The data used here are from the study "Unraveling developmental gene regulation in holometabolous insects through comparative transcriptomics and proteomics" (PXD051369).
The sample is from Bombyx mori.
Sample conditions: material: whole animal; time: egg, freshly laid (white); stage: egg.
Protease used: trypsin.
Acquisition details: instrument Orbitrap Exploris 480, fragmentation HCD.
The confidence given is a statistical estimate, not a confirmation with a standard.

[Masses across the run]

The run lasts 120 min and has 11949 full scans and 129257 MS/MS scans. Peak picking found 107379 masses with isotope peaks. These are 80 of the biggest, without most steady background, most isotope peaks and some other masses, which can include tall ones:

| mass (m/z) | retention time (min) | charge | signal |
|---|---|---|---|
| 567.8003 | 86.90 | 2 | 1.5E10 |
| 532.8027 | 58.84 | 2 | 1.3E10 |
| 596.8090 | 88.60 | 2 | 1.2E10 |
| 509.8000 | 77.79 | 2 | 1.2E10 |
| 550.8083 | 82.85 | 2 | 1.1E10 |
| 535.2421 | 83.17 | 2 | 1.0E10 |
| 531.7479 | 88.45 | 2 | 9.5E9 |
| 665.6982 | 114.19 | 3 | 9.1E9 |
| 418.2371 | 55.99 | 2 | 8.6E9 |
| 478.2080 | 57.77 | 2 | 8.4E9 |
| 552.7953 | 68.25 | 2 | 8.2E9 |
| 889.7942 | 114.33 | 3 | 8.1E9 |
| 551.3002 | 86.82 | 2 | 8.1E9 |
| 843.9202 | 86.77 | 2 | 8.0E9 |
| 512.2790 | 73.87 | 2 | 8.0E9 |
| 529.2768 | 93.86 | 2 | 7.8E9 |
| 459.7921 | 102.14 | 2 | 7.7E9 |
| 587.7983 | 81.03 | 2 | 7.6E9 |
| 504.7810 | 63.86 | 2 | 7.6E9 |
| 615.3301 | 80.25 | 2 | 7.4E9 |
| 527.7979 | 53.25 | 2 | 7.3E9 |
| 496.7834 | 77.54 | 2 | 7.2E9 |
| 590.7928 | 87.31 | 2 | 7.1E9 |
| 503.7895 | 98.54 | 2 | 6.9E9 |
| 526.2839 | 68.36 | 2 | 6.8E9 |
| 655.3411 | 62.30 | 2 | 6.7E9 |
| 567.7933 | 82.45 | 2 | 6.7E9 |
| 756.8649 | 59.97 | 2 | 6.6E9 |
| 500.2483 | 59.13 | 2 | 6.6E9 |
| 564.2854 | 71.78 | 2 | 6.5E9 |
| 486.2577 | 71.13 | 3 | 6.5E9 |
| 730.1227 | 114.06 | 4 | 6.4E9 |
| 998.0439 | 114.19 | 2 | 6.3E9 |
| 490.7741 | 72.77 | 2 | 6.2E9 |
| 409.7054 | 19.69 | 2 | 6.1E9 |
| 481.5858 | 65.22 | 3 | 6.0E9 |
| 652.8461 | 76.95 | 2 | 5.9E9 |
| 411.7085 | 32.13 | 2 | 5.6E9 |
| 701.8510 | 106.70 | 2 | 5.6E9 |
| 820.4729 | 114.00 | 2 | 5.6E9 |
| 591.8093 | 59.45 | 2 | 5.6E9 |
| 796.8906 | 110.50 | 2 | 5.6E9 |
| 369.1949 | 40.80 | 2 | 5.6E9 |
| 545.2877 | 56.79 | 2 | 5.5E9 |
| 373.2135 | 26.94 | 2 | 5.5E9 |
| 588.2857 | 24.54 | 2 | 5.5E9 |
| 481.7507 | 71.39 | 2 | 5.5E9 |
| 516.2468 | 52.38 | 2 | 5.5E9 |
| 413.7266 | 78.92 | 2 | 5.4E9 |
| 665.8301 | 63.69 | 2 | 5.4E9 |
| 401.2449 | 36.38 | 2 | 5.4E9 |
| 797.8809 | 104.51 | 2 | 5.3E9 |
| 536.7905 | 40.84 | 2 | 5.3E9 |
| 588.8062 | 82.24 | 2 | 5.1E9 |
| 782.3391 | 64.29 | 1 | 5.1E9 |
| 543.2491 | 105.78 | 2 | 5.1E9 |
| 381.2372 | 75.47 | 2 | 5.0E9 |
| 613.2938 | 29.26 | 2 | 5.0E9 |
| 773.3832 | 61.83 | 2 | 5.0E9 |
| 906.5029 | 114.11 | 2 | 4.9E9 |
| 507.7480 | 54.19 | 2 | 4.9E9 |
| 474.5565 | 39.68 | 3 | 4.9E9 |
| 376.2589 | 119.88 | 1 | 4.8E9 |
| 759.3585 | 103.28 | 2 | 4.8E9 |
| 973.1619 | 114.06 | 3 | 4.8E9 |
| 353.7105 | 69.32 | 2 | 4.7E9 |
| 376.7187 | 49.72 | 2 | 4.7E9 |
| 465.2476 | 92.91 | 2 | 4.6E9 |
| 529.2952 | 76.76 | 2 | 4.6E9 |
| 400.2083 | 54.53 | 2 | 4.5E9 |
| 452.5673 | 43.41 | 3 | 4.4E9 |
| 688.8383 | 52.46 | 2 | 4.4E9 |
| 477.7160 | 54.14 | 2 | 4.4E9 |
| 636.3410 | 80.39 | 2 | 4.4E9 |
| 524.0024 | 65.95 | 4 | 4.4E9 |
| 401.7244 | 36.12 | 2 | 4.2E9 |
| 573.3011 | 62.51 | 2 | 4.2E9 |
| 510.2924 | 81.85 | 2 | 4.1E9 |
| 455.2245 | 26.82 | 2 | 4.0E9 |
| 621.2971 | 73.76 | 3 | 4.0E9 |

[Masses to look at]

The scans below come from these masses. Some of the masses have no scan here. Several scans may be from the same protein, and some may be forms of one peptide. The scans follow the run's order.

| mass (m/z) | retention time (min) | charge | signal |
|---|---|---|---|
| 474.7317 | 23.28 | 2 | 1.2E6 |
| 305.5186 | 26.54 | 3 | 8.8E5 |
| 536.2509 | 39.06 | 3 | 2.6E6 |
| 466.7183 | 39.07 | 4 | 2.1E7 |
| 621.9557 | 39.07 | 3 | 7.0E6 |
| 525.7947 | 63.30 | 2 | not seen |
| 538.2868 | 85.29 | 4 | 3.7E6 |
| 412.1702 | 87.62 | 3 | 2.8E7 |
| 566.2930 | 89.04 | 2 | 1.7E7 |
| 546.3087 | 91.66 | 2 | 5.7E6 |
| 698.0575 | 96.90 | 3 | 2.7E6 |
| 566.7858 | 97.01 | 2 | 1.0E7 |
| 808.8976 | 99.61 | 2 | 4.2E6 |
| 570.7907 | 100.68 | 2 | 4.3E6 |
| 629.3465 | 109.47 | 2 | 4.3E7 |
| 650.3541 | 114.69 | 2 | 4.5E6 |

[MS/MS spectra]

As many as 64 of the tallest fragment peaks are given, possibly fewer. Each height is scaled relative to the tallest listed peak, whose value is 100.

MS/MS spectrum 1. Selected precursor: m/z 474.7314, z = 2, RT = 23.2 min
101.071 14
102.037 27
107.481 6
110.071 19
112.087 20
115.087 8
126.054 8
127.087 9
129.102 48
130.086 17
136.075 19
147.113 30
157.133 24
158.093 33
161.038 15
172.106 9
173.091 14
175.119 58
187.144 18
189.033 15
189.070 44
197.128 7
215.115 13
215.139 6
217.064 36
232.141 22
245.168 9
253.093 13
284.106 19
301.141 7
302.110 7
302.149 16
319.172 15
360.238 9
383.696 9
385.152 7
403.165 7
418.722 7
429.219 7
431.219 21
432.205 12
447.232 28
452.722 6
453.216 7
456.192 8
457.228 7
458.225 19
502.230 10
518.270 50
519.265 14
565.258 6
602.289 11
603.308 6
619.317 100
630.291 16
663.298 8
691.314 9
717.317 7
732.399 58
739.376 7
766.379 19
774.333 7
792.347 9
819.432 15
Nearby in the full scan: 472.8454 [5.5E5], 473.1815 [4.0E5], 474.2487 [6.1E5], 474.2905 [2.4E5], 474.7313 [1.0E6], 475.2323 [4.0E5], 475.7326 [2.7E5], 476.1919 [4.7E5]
Rank 1: M[+15.9949]S[-18.0106]ITAQSGR
Conf.: 0.90
From: Peptidase M20 dimerisation domain-containing protein (A0A8R2APB7)
Fragment assignments:
imm Q: 101.07
imm R-NH3: 112.09
y1-NH3: 158.09
int(TA): 173.09
y1: 175.12
int(IT-CO): 187.14
a2: 189.07
int(IT-H2O): 197.13
y2-NH3: 215.12
int(IT): 215.14
b2: 217.06
y2: 232.14
a3: 302.15
y3: 319.17
y4-H2O: 429.22
y4: 447.23
b5: 502.23
y5: 518.27
y6-NH3: 602.29
y6: 619.32
b6: 630.29
b7: 717.32
y7: 732.40
b8: 774.33

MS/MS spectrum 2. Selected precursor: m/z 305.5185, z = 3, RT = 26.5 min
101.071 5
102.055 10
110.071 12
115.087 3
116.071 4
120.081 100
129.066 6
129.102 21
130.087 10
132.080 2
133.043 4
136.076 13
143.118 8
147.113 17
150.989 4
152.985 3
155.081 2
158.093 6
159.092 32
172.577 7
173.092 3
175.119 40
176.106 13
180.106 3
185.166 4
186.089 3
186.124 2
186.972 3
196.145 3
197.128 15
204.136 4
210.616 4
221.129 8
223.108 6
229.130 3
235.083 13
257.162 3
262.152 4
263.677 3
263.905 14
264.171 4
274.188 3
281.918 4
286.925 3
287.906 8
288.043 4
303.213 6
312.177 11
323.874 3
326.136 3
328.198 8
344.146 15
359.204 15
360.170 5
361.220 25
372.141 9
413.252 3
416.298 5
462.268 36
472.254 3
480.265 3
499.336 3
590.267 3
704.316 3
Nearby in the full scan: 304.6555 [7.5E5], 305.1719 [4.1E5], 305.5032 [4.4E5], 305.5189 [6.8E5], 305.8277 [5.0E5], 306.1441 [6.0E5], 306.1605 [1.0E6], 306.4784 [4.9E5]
Rank 1: QIEQLKR
Conf.: 0.85
From: Serine/threonine-protein phosphatase (A0A8R1WJ31)
Fragment assignments:
a1: 101.07
imm E: 102.06
y1-NH3: 158.09
y1: 175.12
y4-NH3++: 264.17
y2: 303.21
y5-H2O++: 328.20
y3: 416.30

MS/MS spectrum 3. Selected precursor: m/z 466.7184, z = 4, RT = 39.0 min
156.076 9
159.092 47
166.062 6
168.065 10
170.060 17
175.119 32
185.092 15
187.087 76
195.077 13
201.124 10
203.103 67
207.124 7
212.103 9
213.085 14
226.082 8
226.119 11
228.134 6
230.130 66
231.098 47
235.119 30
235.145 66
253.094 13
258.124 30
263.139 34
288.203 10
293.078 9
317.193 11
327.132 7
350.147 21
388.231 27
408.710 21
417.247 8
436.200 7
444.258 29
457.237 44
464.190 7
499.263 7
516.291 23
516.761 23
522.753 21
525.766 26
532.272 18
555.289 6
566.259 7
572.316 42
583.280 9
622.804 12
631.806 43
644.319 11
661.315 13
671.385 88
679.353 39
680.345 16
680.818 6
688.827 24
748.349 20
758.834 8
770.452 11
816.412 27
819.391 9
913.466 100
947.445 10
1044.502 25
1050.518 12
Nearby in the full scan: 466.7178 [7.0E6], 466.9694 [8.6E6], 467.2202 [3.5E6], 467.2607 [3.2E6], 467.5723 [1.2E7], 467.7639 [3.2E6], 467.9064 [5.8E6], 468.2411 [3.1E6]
Rank 1: AWTENPDHPHYQAAAR
Conf.: 0.99
From: Peptidase M20 dimerisation domain-containing protein (A0A8R2APB7)
Fragment assignments:
imm W: 159.09
y1: 175.12
a2: 230.13
b2: 258.12
y3: 317.19
int(NPD): 327.13
int(PDH): 350.15
y4: 388.23
y7++: 408.71
y8++: 457.24
int(NPDH): 464.19
y5-NH3: 499.26
y5: 516.29
y9++: 525.77
y10++: 583.28
y11-H2O++: 622.80
y11++: 631.81
y6: 679.35
y12++: 688.83
y7: 816.41
y8: 913.47
y9: 1050.52
Likely interfering peptide: IDKPGAASEDELR (3+, m/z 467.57): y2 288.20, y3 417.25, y4 532.27, y5 661.32, y6 748.35, y7 819.39, y9 947.45, y10 1044.50

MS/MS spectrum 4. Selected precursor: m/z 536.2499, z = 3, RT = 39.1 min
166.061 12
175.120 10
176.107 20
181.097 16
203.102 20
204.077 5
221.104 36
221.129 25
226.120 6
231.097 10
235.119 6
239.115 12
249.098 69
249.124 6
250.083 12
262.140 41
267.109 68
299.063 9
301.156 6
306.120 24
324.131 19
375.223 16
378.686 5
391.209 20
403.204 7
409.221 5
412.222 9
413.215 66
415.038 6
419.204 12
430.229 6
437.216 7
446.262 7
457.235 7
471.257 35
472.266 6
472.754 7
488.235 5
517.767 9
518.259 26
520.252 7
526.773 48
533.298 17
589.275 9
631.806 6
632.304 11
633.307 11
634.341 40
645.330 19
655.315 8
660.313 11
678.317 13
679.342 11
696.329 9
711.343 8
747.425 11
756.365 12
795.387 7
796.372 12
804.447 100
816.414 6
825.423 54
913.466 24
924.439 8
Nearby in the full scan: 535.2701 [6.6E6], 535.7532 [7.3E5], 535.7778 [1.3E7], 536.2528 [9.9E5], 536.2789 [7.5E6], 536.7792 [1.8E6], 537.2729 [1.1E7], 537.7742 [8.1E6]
Against scan 3, this peptide measures about 257.12 Da lighter. The two peak together, so the shorter may have broken off the longer in the ion source. Shared peaks include that scan's y1, y7, y8, y8++ and y11++.
Rank 1: TENPDHPHYQAAAR
Conf.: 0.70
From: Peptidase M20 dimerisation domain-containing protein (A0A8R2APB7), if the peptide is right
Fragment assignments:
y1: 175.12
a2: 203.10
b2: 231.10
y8++: 457.24
y11++: 631.81
y7: 816.41
y8: 913.47

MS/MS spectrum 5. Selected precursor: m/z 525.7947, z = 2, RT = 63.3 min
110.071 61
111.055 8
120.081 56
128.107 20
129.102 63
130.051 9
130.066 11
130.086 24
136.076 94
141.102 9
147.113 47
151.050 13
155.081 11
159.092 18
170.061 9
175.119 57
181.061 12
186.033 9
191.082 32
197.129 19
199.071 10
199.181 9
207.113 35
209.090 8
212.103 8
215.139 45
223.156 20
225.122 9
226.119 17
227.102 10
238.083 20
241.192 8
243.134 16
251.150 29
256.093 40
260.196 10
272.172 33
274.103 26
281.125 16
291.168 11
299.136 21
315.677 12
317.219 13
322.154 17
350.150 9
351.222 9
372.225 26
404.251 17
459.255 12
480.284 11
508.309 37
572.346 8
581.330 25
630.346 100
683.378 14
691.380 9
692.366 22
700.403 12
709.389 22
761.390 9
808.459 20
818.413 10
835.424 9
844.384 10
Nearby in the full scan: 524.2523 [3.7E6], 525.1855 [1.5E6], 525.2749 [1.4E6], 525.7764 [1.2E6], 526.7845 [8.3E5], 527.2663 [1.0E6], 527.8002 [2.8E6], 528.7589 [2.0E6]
Rank 1: ELVQTYGLK
Conf.: 0.99
From: Vacuolar protein sorting-associated protein 33A (A0A8R2M2E9)
Fragment assignments:
y1-H2O: 129.10
y1-NH3: 130.09
imm Y: 136.08
y1: 147.11
a2: 215.14
b2-H2O: 225.12
b2: 243.13
y2: 260.20
y5++: 291.17
y3: 317.22
y4: 480.28
y5: 581.33
y6-H2O: 691.38
y6-NH3: 692.37
y6: 709.39
y7: 808.46

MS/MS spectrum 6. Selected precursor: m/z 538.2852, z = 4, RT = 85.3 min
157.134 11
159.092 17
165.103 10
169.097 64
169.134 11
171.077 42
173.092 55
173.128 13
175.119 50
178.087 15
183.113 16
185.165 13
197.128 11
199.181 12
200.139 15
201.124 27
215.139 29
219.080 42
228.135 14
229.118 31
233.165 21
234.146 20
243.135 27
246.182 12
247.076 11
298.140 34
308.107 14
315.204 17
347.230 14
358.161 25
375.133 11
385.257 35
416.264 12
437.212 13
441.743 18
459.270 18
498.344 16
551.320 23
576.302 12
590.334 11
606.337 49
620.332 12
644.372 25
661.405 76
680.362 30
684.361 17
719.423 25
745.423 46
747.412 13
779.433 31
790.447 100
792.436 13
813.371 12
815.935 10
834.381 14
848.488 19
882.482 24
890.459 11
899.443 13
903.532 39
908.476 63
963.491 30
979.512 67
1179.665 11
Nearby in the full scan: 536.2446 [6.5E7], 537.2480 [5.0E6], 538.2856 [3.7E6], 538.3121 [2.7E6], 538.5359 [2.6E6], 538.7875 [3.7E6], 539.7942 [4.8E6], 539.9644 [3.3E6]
Rank 1: IFC[+57.0215]VHGGLSPSIHTLDQIR
Conf.: 0.90
From: Serine/threonine-protein phosphatase (A0A8R1WJ31)
Fragment assignments:
y1: 175.12
a2: 233.17
y3: 416.26
y7++: 441.74
y10++: 590.33
y5: 644.37
y6: 745.42
y14++: 747.41
y15++: 815.94
y7: 882.48
b18-H2O++: 979.51
y10: 1179.67
Likely interfering peptide: TAIEYIPLR (2+, m/z 538.31): b2 173.09, y3 385.26, y4 498.34, y5 661.41, y6 790.45, y7 903.53

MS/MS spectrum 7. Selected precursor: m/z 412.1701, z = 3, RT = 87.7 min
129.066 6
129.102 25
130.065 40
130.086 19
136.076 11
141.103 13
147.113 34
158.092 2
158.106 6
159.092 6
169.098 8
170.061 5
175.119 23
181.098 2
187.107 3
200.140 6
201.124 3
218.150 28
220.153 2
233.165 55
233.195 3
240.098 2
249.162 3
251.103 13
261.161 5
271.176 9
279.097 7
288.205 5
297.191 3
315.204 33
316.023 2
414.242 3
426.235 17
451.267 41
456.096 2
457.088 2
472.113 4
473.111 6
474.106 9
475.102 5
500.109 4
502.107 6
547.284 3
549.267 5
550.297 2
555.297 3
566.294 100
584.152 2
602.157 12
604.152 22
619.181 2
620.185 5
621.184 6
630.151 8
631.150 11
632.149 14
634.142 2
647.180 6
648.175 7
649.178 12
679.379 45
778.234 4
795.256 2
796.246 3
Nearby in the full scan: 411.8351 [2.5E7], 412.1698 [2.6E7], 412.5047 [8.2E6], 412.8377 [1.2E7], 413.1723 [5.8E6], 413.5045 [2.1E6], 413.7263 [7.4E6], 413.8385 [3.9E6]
Rank 1: none found

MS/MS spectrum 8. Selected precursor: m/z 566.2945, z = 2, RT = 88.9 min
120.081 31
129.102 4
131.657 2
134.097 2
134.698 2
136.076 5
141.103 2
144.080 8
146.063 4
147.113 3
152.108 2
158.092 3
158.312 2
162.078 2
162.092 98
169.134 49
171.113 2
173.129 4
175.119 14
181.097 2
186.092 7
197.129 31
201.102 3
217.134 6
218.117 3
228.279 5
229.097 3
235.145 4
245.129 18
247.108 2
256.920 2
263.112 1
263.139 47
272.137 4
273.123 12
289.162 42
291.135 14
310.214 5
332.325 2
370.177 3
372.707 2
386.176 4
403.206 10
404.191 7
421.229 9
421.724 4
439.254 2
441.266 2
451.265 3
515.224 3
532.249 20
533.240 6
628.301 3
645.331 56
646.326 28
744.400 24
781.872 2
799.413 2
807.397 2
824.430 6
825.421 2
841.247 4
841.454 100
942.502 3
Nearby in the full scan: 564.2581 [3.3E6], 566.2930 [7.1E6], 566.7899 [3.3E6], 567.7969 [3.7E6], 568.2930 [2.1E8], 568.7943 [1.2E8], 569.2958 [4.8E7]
Rank 1: MLELLENGGR
Conf.: 0.90
From: E3 ubiquitin-protein ligase listerin (A0A8R2R0E2)
Fragment assignments:
y1-NH3: 158.09
y1: 175.12
b2: 245.13
y3-NH3: 272.14
y3: 289.16
y4-NH3: 386.18
y4: 403.21
y5-NH3: 515.22
y5: 532.25
y6-NH3: 628.30
y6: 645.33
b7-H2O: 825.42

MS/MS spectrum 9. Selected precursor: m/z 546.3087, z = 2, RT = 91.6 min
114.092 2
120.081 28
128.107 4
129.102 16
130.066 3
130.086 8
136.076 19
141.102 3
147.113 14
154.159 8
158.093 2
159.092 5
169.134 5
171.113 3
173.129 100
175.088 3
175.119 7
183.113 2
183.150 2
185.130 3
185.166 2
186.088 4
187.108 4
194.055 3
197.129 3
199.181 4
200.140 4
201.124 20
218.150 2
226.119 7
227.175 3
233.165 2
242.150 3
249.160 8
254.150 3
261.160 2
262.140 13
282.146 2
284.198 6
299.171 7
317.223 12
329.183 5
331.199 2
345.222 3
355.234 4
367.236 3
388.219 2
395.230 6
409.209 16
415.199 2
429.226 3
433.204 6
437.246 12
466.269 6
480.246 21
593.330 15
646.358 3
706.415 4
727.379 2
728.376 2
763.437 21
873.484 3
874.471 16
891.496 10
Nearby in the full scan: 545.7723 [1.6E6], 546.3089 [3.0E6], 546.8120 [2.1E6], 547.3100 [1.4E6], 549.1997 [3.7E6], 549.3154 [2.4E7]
Rank 1: SIQGILAFDK
Conf.: 0.99
From: MBF2 (A0A8R2AN79)
Fragment assignments:
imm F: 120.08
y1-H2O: 129.10
y1-NH3: 130.09
y1: 147.11
int(QG-CO): 158.09
int(GI): 171.11
a2: 173.13
b2-H2O: 183.11
int(LA): 185.13
int(QG): 186.09
int(IL-CO): 199.18
b2: 201.12
int(IL): 227.18
int(IQ): 242.15
y2: 262.14
int(GIL): 284.20
int(IQG): 299.17
b3: 329.18
int(GILA): 355.23
y3: 409.21
y8-H2O++: 437.25
y4: 480.25
y5: 593.33
y6: 706.42
y7: 763.44
y8-H2O: 873.48
y8-NH3: 874.47
y8: 891.50

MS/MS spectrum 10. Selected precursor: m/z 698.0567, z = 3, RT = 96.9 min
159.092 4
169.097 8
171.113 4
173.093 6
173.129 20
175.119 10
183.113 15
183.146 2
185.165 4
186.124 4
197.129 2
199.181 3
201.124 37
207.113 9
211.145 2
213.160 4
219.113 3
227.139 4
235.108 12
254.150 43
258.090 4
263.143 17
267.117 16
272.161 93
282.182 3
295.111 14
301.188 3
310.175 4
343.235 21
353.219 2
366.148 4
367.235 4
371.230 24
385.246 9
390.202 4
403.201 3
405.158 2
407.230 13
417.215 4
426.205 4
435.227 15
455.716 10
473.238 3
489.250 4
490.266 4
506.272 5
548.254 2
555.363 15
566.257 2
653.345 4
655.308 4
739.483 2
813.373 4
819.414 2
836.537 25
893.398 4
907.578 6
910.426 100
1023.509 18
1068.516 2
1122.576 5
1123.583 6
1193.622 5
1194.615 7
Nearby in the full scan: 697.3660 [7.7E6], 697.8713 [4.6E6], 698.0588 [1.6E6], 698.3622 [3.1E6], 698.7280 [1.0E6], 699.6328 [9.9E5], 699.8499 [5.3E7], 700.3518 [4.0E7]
Rank 1: GKNPPTNFETVAPAIPVLAR
Conf.: 0.90
From: Importin subunit alpha (101739355, A0A8R2HPH5)
Fragment assignments:
b2-NH3: 169.10
y1: 175.12
b2: 186.12
y5: 555.36
y7: 739.48
y8: 836.54
y9: 907.58
b10-H2O: 1068.52
Likely interfering peptide: VTAVIPC[+57.0215]FPYAR (2+, m/z 697.37): b2 201.12, b3 272.16, b4 371.23, y4 506.27, y5 653.35, y6 813.37, y7 910.43, y8 1023.51, y9 1122.58, y10 1193.62

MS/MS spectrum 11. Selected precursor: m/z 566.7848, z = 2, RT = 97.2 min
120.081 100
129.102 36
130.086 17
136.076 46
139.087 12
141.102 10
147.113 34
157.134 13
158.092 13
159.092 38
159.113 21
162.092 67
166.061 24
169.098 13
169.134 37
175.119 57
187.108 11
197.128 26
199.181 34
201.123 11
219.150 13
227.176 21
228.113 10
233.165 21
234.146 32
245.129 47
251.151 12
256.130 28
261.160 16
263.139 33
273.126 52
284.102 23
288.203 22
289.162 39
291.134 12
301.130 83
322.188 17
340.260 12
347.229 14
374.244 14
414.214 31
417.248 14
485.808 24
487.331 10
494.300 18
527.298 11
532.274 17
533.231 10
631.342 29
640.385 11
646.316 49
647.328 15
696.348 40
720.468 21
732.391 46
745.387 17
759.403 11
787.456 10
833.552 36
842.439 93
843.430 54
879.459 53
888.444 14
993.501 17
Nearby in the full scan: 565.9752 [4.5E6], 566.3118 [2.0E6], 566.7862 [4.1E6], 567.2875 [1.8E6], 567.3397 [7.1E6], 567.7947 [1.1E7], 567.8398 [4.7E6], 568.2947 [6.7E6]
Compared with scan 8, this peptide measures about 0.98 Da heavier. Shared peaks include scan 8's b2, y1 and y3. Moved by the same mass: scan 8's y5 to 533.23, y6 to 646.32.
Rank 1: MLELLEN[+0.9840]GGR
Conf.: 0.80
From: E3 ubiquitin-protein ligase listerin (A0A8R2R0E2), if the peptide is right
Fragment assignments:
y1-NH3: 158.09
y1: 175.12
b2: 245.13
y3: 289.16
y5: 533.23
y6: 646.32
y7: 759.40
y8: 888.44

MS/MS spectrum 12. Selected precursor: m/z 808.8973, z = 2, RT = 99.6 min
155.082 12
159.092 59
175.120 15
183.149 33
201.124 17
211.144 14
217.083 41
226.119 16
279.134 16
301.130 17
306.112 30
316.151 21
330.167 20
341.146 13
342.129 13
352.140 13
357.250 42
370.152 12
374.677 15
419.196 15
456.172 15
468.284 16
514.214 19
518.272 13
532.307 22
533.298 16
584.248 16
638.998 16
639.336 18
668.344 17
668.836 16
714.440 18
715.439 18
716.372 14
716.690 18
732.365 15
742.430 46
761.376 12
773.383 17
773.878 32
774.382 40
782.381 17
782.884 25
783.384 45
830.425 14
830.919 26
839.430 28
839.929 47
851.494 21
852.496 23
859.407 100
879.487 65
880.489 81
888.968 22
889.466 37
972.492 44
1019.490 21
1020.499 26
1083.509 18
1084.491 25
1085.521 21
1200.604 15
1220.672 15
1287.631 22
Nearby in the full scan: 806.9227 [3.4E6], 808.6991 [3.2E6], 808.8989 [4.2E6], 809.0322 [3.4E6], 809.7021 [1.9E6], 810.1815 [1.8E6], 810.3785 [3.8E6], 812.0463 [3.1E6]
Rank 1: TDLSDILPEDLEEK
Conf.: 0.90
From: Nucleolar protein 58 (101742458, A0A8R2AP36)
Fragment assignments:
b2: 217.08
b3: 330.17
b5-H2O: 514.21
y7: 859.41
y8: 972.49
y10: 1200.60
y11: 1287.63

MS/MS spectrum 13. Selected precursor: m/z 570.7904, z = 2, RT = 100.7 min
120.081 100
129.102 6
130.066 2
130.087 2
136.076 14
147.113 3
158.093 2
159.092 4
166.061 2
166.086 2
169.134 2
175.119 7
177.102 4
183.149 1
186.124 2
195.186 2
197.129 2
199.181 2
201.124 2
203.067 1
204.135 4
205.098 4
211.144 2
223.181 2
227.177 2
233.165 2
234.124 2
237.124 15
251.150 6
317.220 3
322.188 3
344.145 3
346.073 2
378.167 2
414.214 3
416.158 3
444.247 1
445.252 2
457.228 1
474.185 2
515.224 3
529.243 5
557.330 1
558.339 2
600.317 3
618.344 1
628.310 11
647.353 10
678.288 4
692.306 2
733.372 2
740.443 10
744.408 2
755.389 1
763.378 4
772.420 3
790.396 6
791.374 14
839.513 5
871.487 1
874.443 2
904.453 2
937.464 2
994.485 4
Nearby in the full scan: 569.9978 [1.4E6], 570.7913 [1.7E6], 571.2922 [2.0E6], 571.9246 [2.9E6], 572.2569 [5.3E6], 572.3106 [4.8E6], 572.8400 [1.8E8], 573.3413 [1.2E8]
Rank 1: IHYDVYIFA
Conf.: 0.98
From: MBF2 (A0A8R2AN79)
Fragment assignments:
imm F: 120.08
imm Y: 136.08
y2: 237.12
b2: 251.15
int(YDV): 378.17
b3: 414.21
int(HYD): 416.16
int(HYDV): 515.22
b4: 529.24
a5: 600.32
b5: 628.31
a6: 763.38
b6: 791.37
b7: 904.45

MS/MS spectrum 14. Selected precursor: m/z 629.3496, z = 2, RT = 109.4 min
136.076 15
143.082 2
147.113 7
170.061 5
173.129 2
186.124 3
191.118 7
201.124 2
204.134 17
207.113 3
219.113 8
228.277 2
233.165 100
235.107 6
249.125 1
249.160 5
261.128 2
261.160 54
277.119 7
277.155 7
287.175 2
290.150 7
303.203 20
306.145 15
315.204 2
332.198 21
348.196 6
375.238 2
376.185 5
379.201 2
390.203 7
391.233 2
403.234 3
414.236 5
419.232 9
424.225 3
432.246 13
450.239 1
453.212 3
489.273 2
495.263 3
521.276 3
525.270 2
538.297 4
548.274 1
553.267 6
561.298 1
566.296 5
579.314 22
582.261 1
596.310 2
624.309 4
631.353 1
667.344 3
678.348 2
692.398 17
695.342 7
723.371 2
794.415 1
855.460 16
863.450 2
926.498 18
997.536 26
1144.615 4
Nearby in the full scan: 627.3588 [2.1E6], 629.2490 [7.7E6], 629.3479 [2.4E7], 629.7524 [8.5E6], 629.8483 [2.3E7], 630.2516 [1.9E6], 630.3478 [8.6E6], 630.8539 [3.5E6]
Rank 1: LFAAYLFEVGK
Conf.: 0.99
From: Peptidase M20 dimerisation domain-containing protein (A0A8R2APB7)
Fragment assignments:
imm Y: 136.08
int(AA): 143.08
y1: 147.11
y2-H2O: 186.12
int(FA-CO): 191.12
y2: 204.13
int(AY-CO): 207.11
int(FA): 219.11
a2: 233.17
int(AY): 235.11
int(FE-CO): 249.13
int(YL-CO): 249.16
b2: 261.16
int(FE): 277.12
int(YL): 277.16
int(FAA): 290.15
y3: 303.20
int(AAY): 306.15
b3: 332.20
a4: 375.24
int(FEV): 376.19
int(LFE): 390.20
b4: 403.23
y4-H2O: 414.24
y7-H2O++: 419.23
int(YLF): 424.23
y4: 432.25
int(FAAY): 453.21
int(LFEV): 489.27
int(AYLF): 495.26
int(YLFE): 553.27
y5-H2O: 561.30
b5: 566.30
y5: 579.31
y6: 692.40
y7: 855.46
y8: 926.50
y9: 997.54

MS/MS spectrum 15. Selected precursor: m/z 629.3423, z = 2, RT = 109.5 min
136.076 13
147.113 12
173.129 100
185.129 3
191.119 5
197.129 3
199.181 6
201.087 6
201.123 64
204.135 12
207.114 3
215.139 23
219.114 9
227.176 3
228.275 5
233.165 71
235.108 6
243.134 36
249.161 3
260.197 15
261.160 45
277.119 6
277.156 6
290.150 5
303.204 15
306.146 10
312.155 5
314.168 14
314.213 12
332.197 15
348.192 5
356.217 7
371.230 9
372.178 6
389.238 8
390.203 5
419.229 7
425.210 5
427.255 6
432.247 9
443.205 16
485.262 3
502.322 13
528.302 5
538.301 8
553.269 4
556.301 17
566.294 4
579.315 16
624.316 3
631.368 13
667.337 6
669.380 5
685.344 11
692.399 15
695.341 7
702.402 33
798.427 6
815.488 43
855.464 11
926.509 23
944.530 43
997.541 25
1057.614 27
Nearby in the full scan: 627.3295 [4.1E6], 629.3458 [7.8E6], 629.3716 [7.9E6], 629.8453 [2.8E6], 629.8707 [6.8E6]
Same precursor as scan 14 and at about the same time. Shared peaks include that scan's y2, y3, y4, y5, y6, y7, y8 and y9.
Rank 1: LFAAYLFEVGK
Conf.: 0.90
From: Peptidase M20 dimerisation domain-containing protein (A0A8R2APB7)
Fragment assignments:
imm Y: 136.08
y1: 147.11
y2: 204.14
a2: 233.17
b2: 261.16
int(FAA): 290.15
y3: 303.20
int(AAY): 306.15
b3: 332.20
int(AYL): 348.19
int(LFE): 390.20
y7-H2O++: 419.23
y4: 432.25
a5: 538.30
int(YLFE): 553.27
b5: 566.29
y5: 579.32
y6: 692.40
y7: 855.46
y8: 926.51
y9: 997.54

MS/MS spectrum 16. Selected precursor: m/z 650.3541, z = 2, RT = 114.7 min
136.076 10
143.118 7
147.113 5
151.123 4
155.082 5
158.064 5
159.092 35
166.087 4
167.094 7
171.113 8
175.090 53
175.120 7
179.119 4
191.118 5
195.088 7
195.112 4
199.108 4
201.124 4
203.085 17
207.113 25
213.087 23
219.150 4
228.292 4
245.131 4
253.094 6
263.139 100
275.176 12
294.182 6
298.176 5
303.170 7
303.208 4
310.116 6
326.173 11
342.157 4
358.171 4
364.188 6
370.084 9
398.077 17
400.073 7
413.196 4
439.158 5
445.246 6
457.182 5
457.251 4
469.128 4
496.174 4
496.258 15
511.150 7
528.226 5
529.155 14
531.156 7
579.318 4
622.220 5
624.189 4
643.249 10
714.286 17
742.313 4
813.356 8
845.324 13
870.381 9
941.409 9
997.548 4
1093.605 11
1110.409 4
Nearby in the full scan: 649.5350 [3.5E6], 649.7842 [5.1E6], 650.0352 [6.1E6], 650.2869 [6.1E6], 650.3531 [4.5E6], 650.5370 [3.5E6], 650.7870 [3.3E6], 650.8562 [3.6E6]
Rank 1: [+42.0106]-LFAAYLFEVGK
Conf.: 0.30
From: Peptidase M20 dimerisation domain-containing protein (A0A8R2APB7), if the peptide is right
Fragment assignments:
imm Y: 136.08
y1: 147.11
a2: 275.18
b2: 303.17
y3: 303.21
b4: 445.25
y5: 579.32
y9: 997.55

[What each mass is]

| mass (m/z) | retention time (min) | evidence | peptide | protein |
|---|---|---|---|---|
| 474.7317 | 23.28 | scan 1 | M[+15.9949]S[-18.0106]ITAQSGR | Peptidase M20 dimerisation domain-containing protein (A0A8R2APB7) |
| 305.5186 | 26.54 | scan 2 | QIEQLKR | Serine/threonine-protein phosphatase (A0A8R1WJ31) |
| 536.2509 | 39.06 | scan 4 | TENPDHPHYQAAAR (uncertain) | Peptidase M20 dimerisation domain-containing protein (A0A8R2APB7), if the peptide is right |
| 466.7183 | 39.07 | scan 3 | AWTENPDHPHYQAAAR | Peptidase M20 dimerisation domain-containing protein (A0A8R2APB7) |
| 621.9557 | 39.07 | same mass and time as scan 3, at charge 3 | AWTENPDHPHYQAAAR | Peptidase M20 dimerisation domain-containing protein (A0A8R2APB7) |
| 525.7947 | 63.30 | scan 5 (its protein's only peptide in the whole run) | ELVQTYGLK | Vacuolar protein sorting-associated protein 33A (A0A8R2M2E9) (rests on one peptide) |
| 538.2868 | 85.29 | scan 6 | IFC[+57.0215]VHGGLSPSIHTLDQIR | Serine/threonine-protein phosphatase (A0A8R1WJ31) |
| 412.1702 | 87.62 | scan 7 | no label | - |
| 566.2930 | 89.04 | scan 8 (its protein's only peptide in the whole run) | MLELLENGGR | E3 ubiquitin-protein ligase listerin (A0A8R2R0E2) (rests on one peptide) |
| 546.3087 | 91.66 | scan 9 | SIQGILAFDK | MBF2 (A0A8R2AN79) |
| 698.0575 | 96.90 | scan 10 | GKNPPTNFETVAPAIPVLAR | Importin subunit alpha (A0A8R2HPH5) |
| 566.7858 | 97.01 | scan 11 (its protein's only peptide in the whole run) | MLELLEN[+0.9840]GGR (uncertain) | E3 ubiquitin-protein ligase listerin (A0A8R2R0E2), if the peptide is right (rests on one peptide) |
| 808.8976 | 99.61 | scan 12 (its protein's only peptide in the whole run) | TDLSDILPEDLEEK | Nucleolar protein 58 (A0A8R2AP36) (rests on one peptide) |
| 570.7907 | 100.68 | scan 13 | IHYDVYIFA | MBF2 (A0A8R2AN79) |
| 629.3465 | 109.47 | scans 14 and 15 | LFAAYLFEVGK | Peptidase M20 dimerisation domain-containing protein (A0A8R2APB7) |
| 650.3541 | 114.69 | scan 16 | [+42.0106]-LFAAYLFEVGK (only a guess) | Peptidase M20 dimerisation domain-containing protein (A0A8R2APB7), if the peptide is right |

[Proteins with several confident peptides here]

- Scans 1, 3, 14 and 15: 3 peptides of Peptidase M20 dimerisation domain-containing protein (A0A8R2APB7). These scans cover residues 426-450 and 513-523 of its 526 residues. Scans 4 and 16 may belong here too.
- Scans 2 and 6: 2 peptides of Serine/threonine-protein phosphatase (A0A8R1WJ31). These scans cover residues 10-16 and 160-178 of its 307 residues.
- Scans 9 and 13: 2 peptides of MBF2 (A0A8R2AN79). These scans cover residues 66-75 and 106-114 of its 114 residues.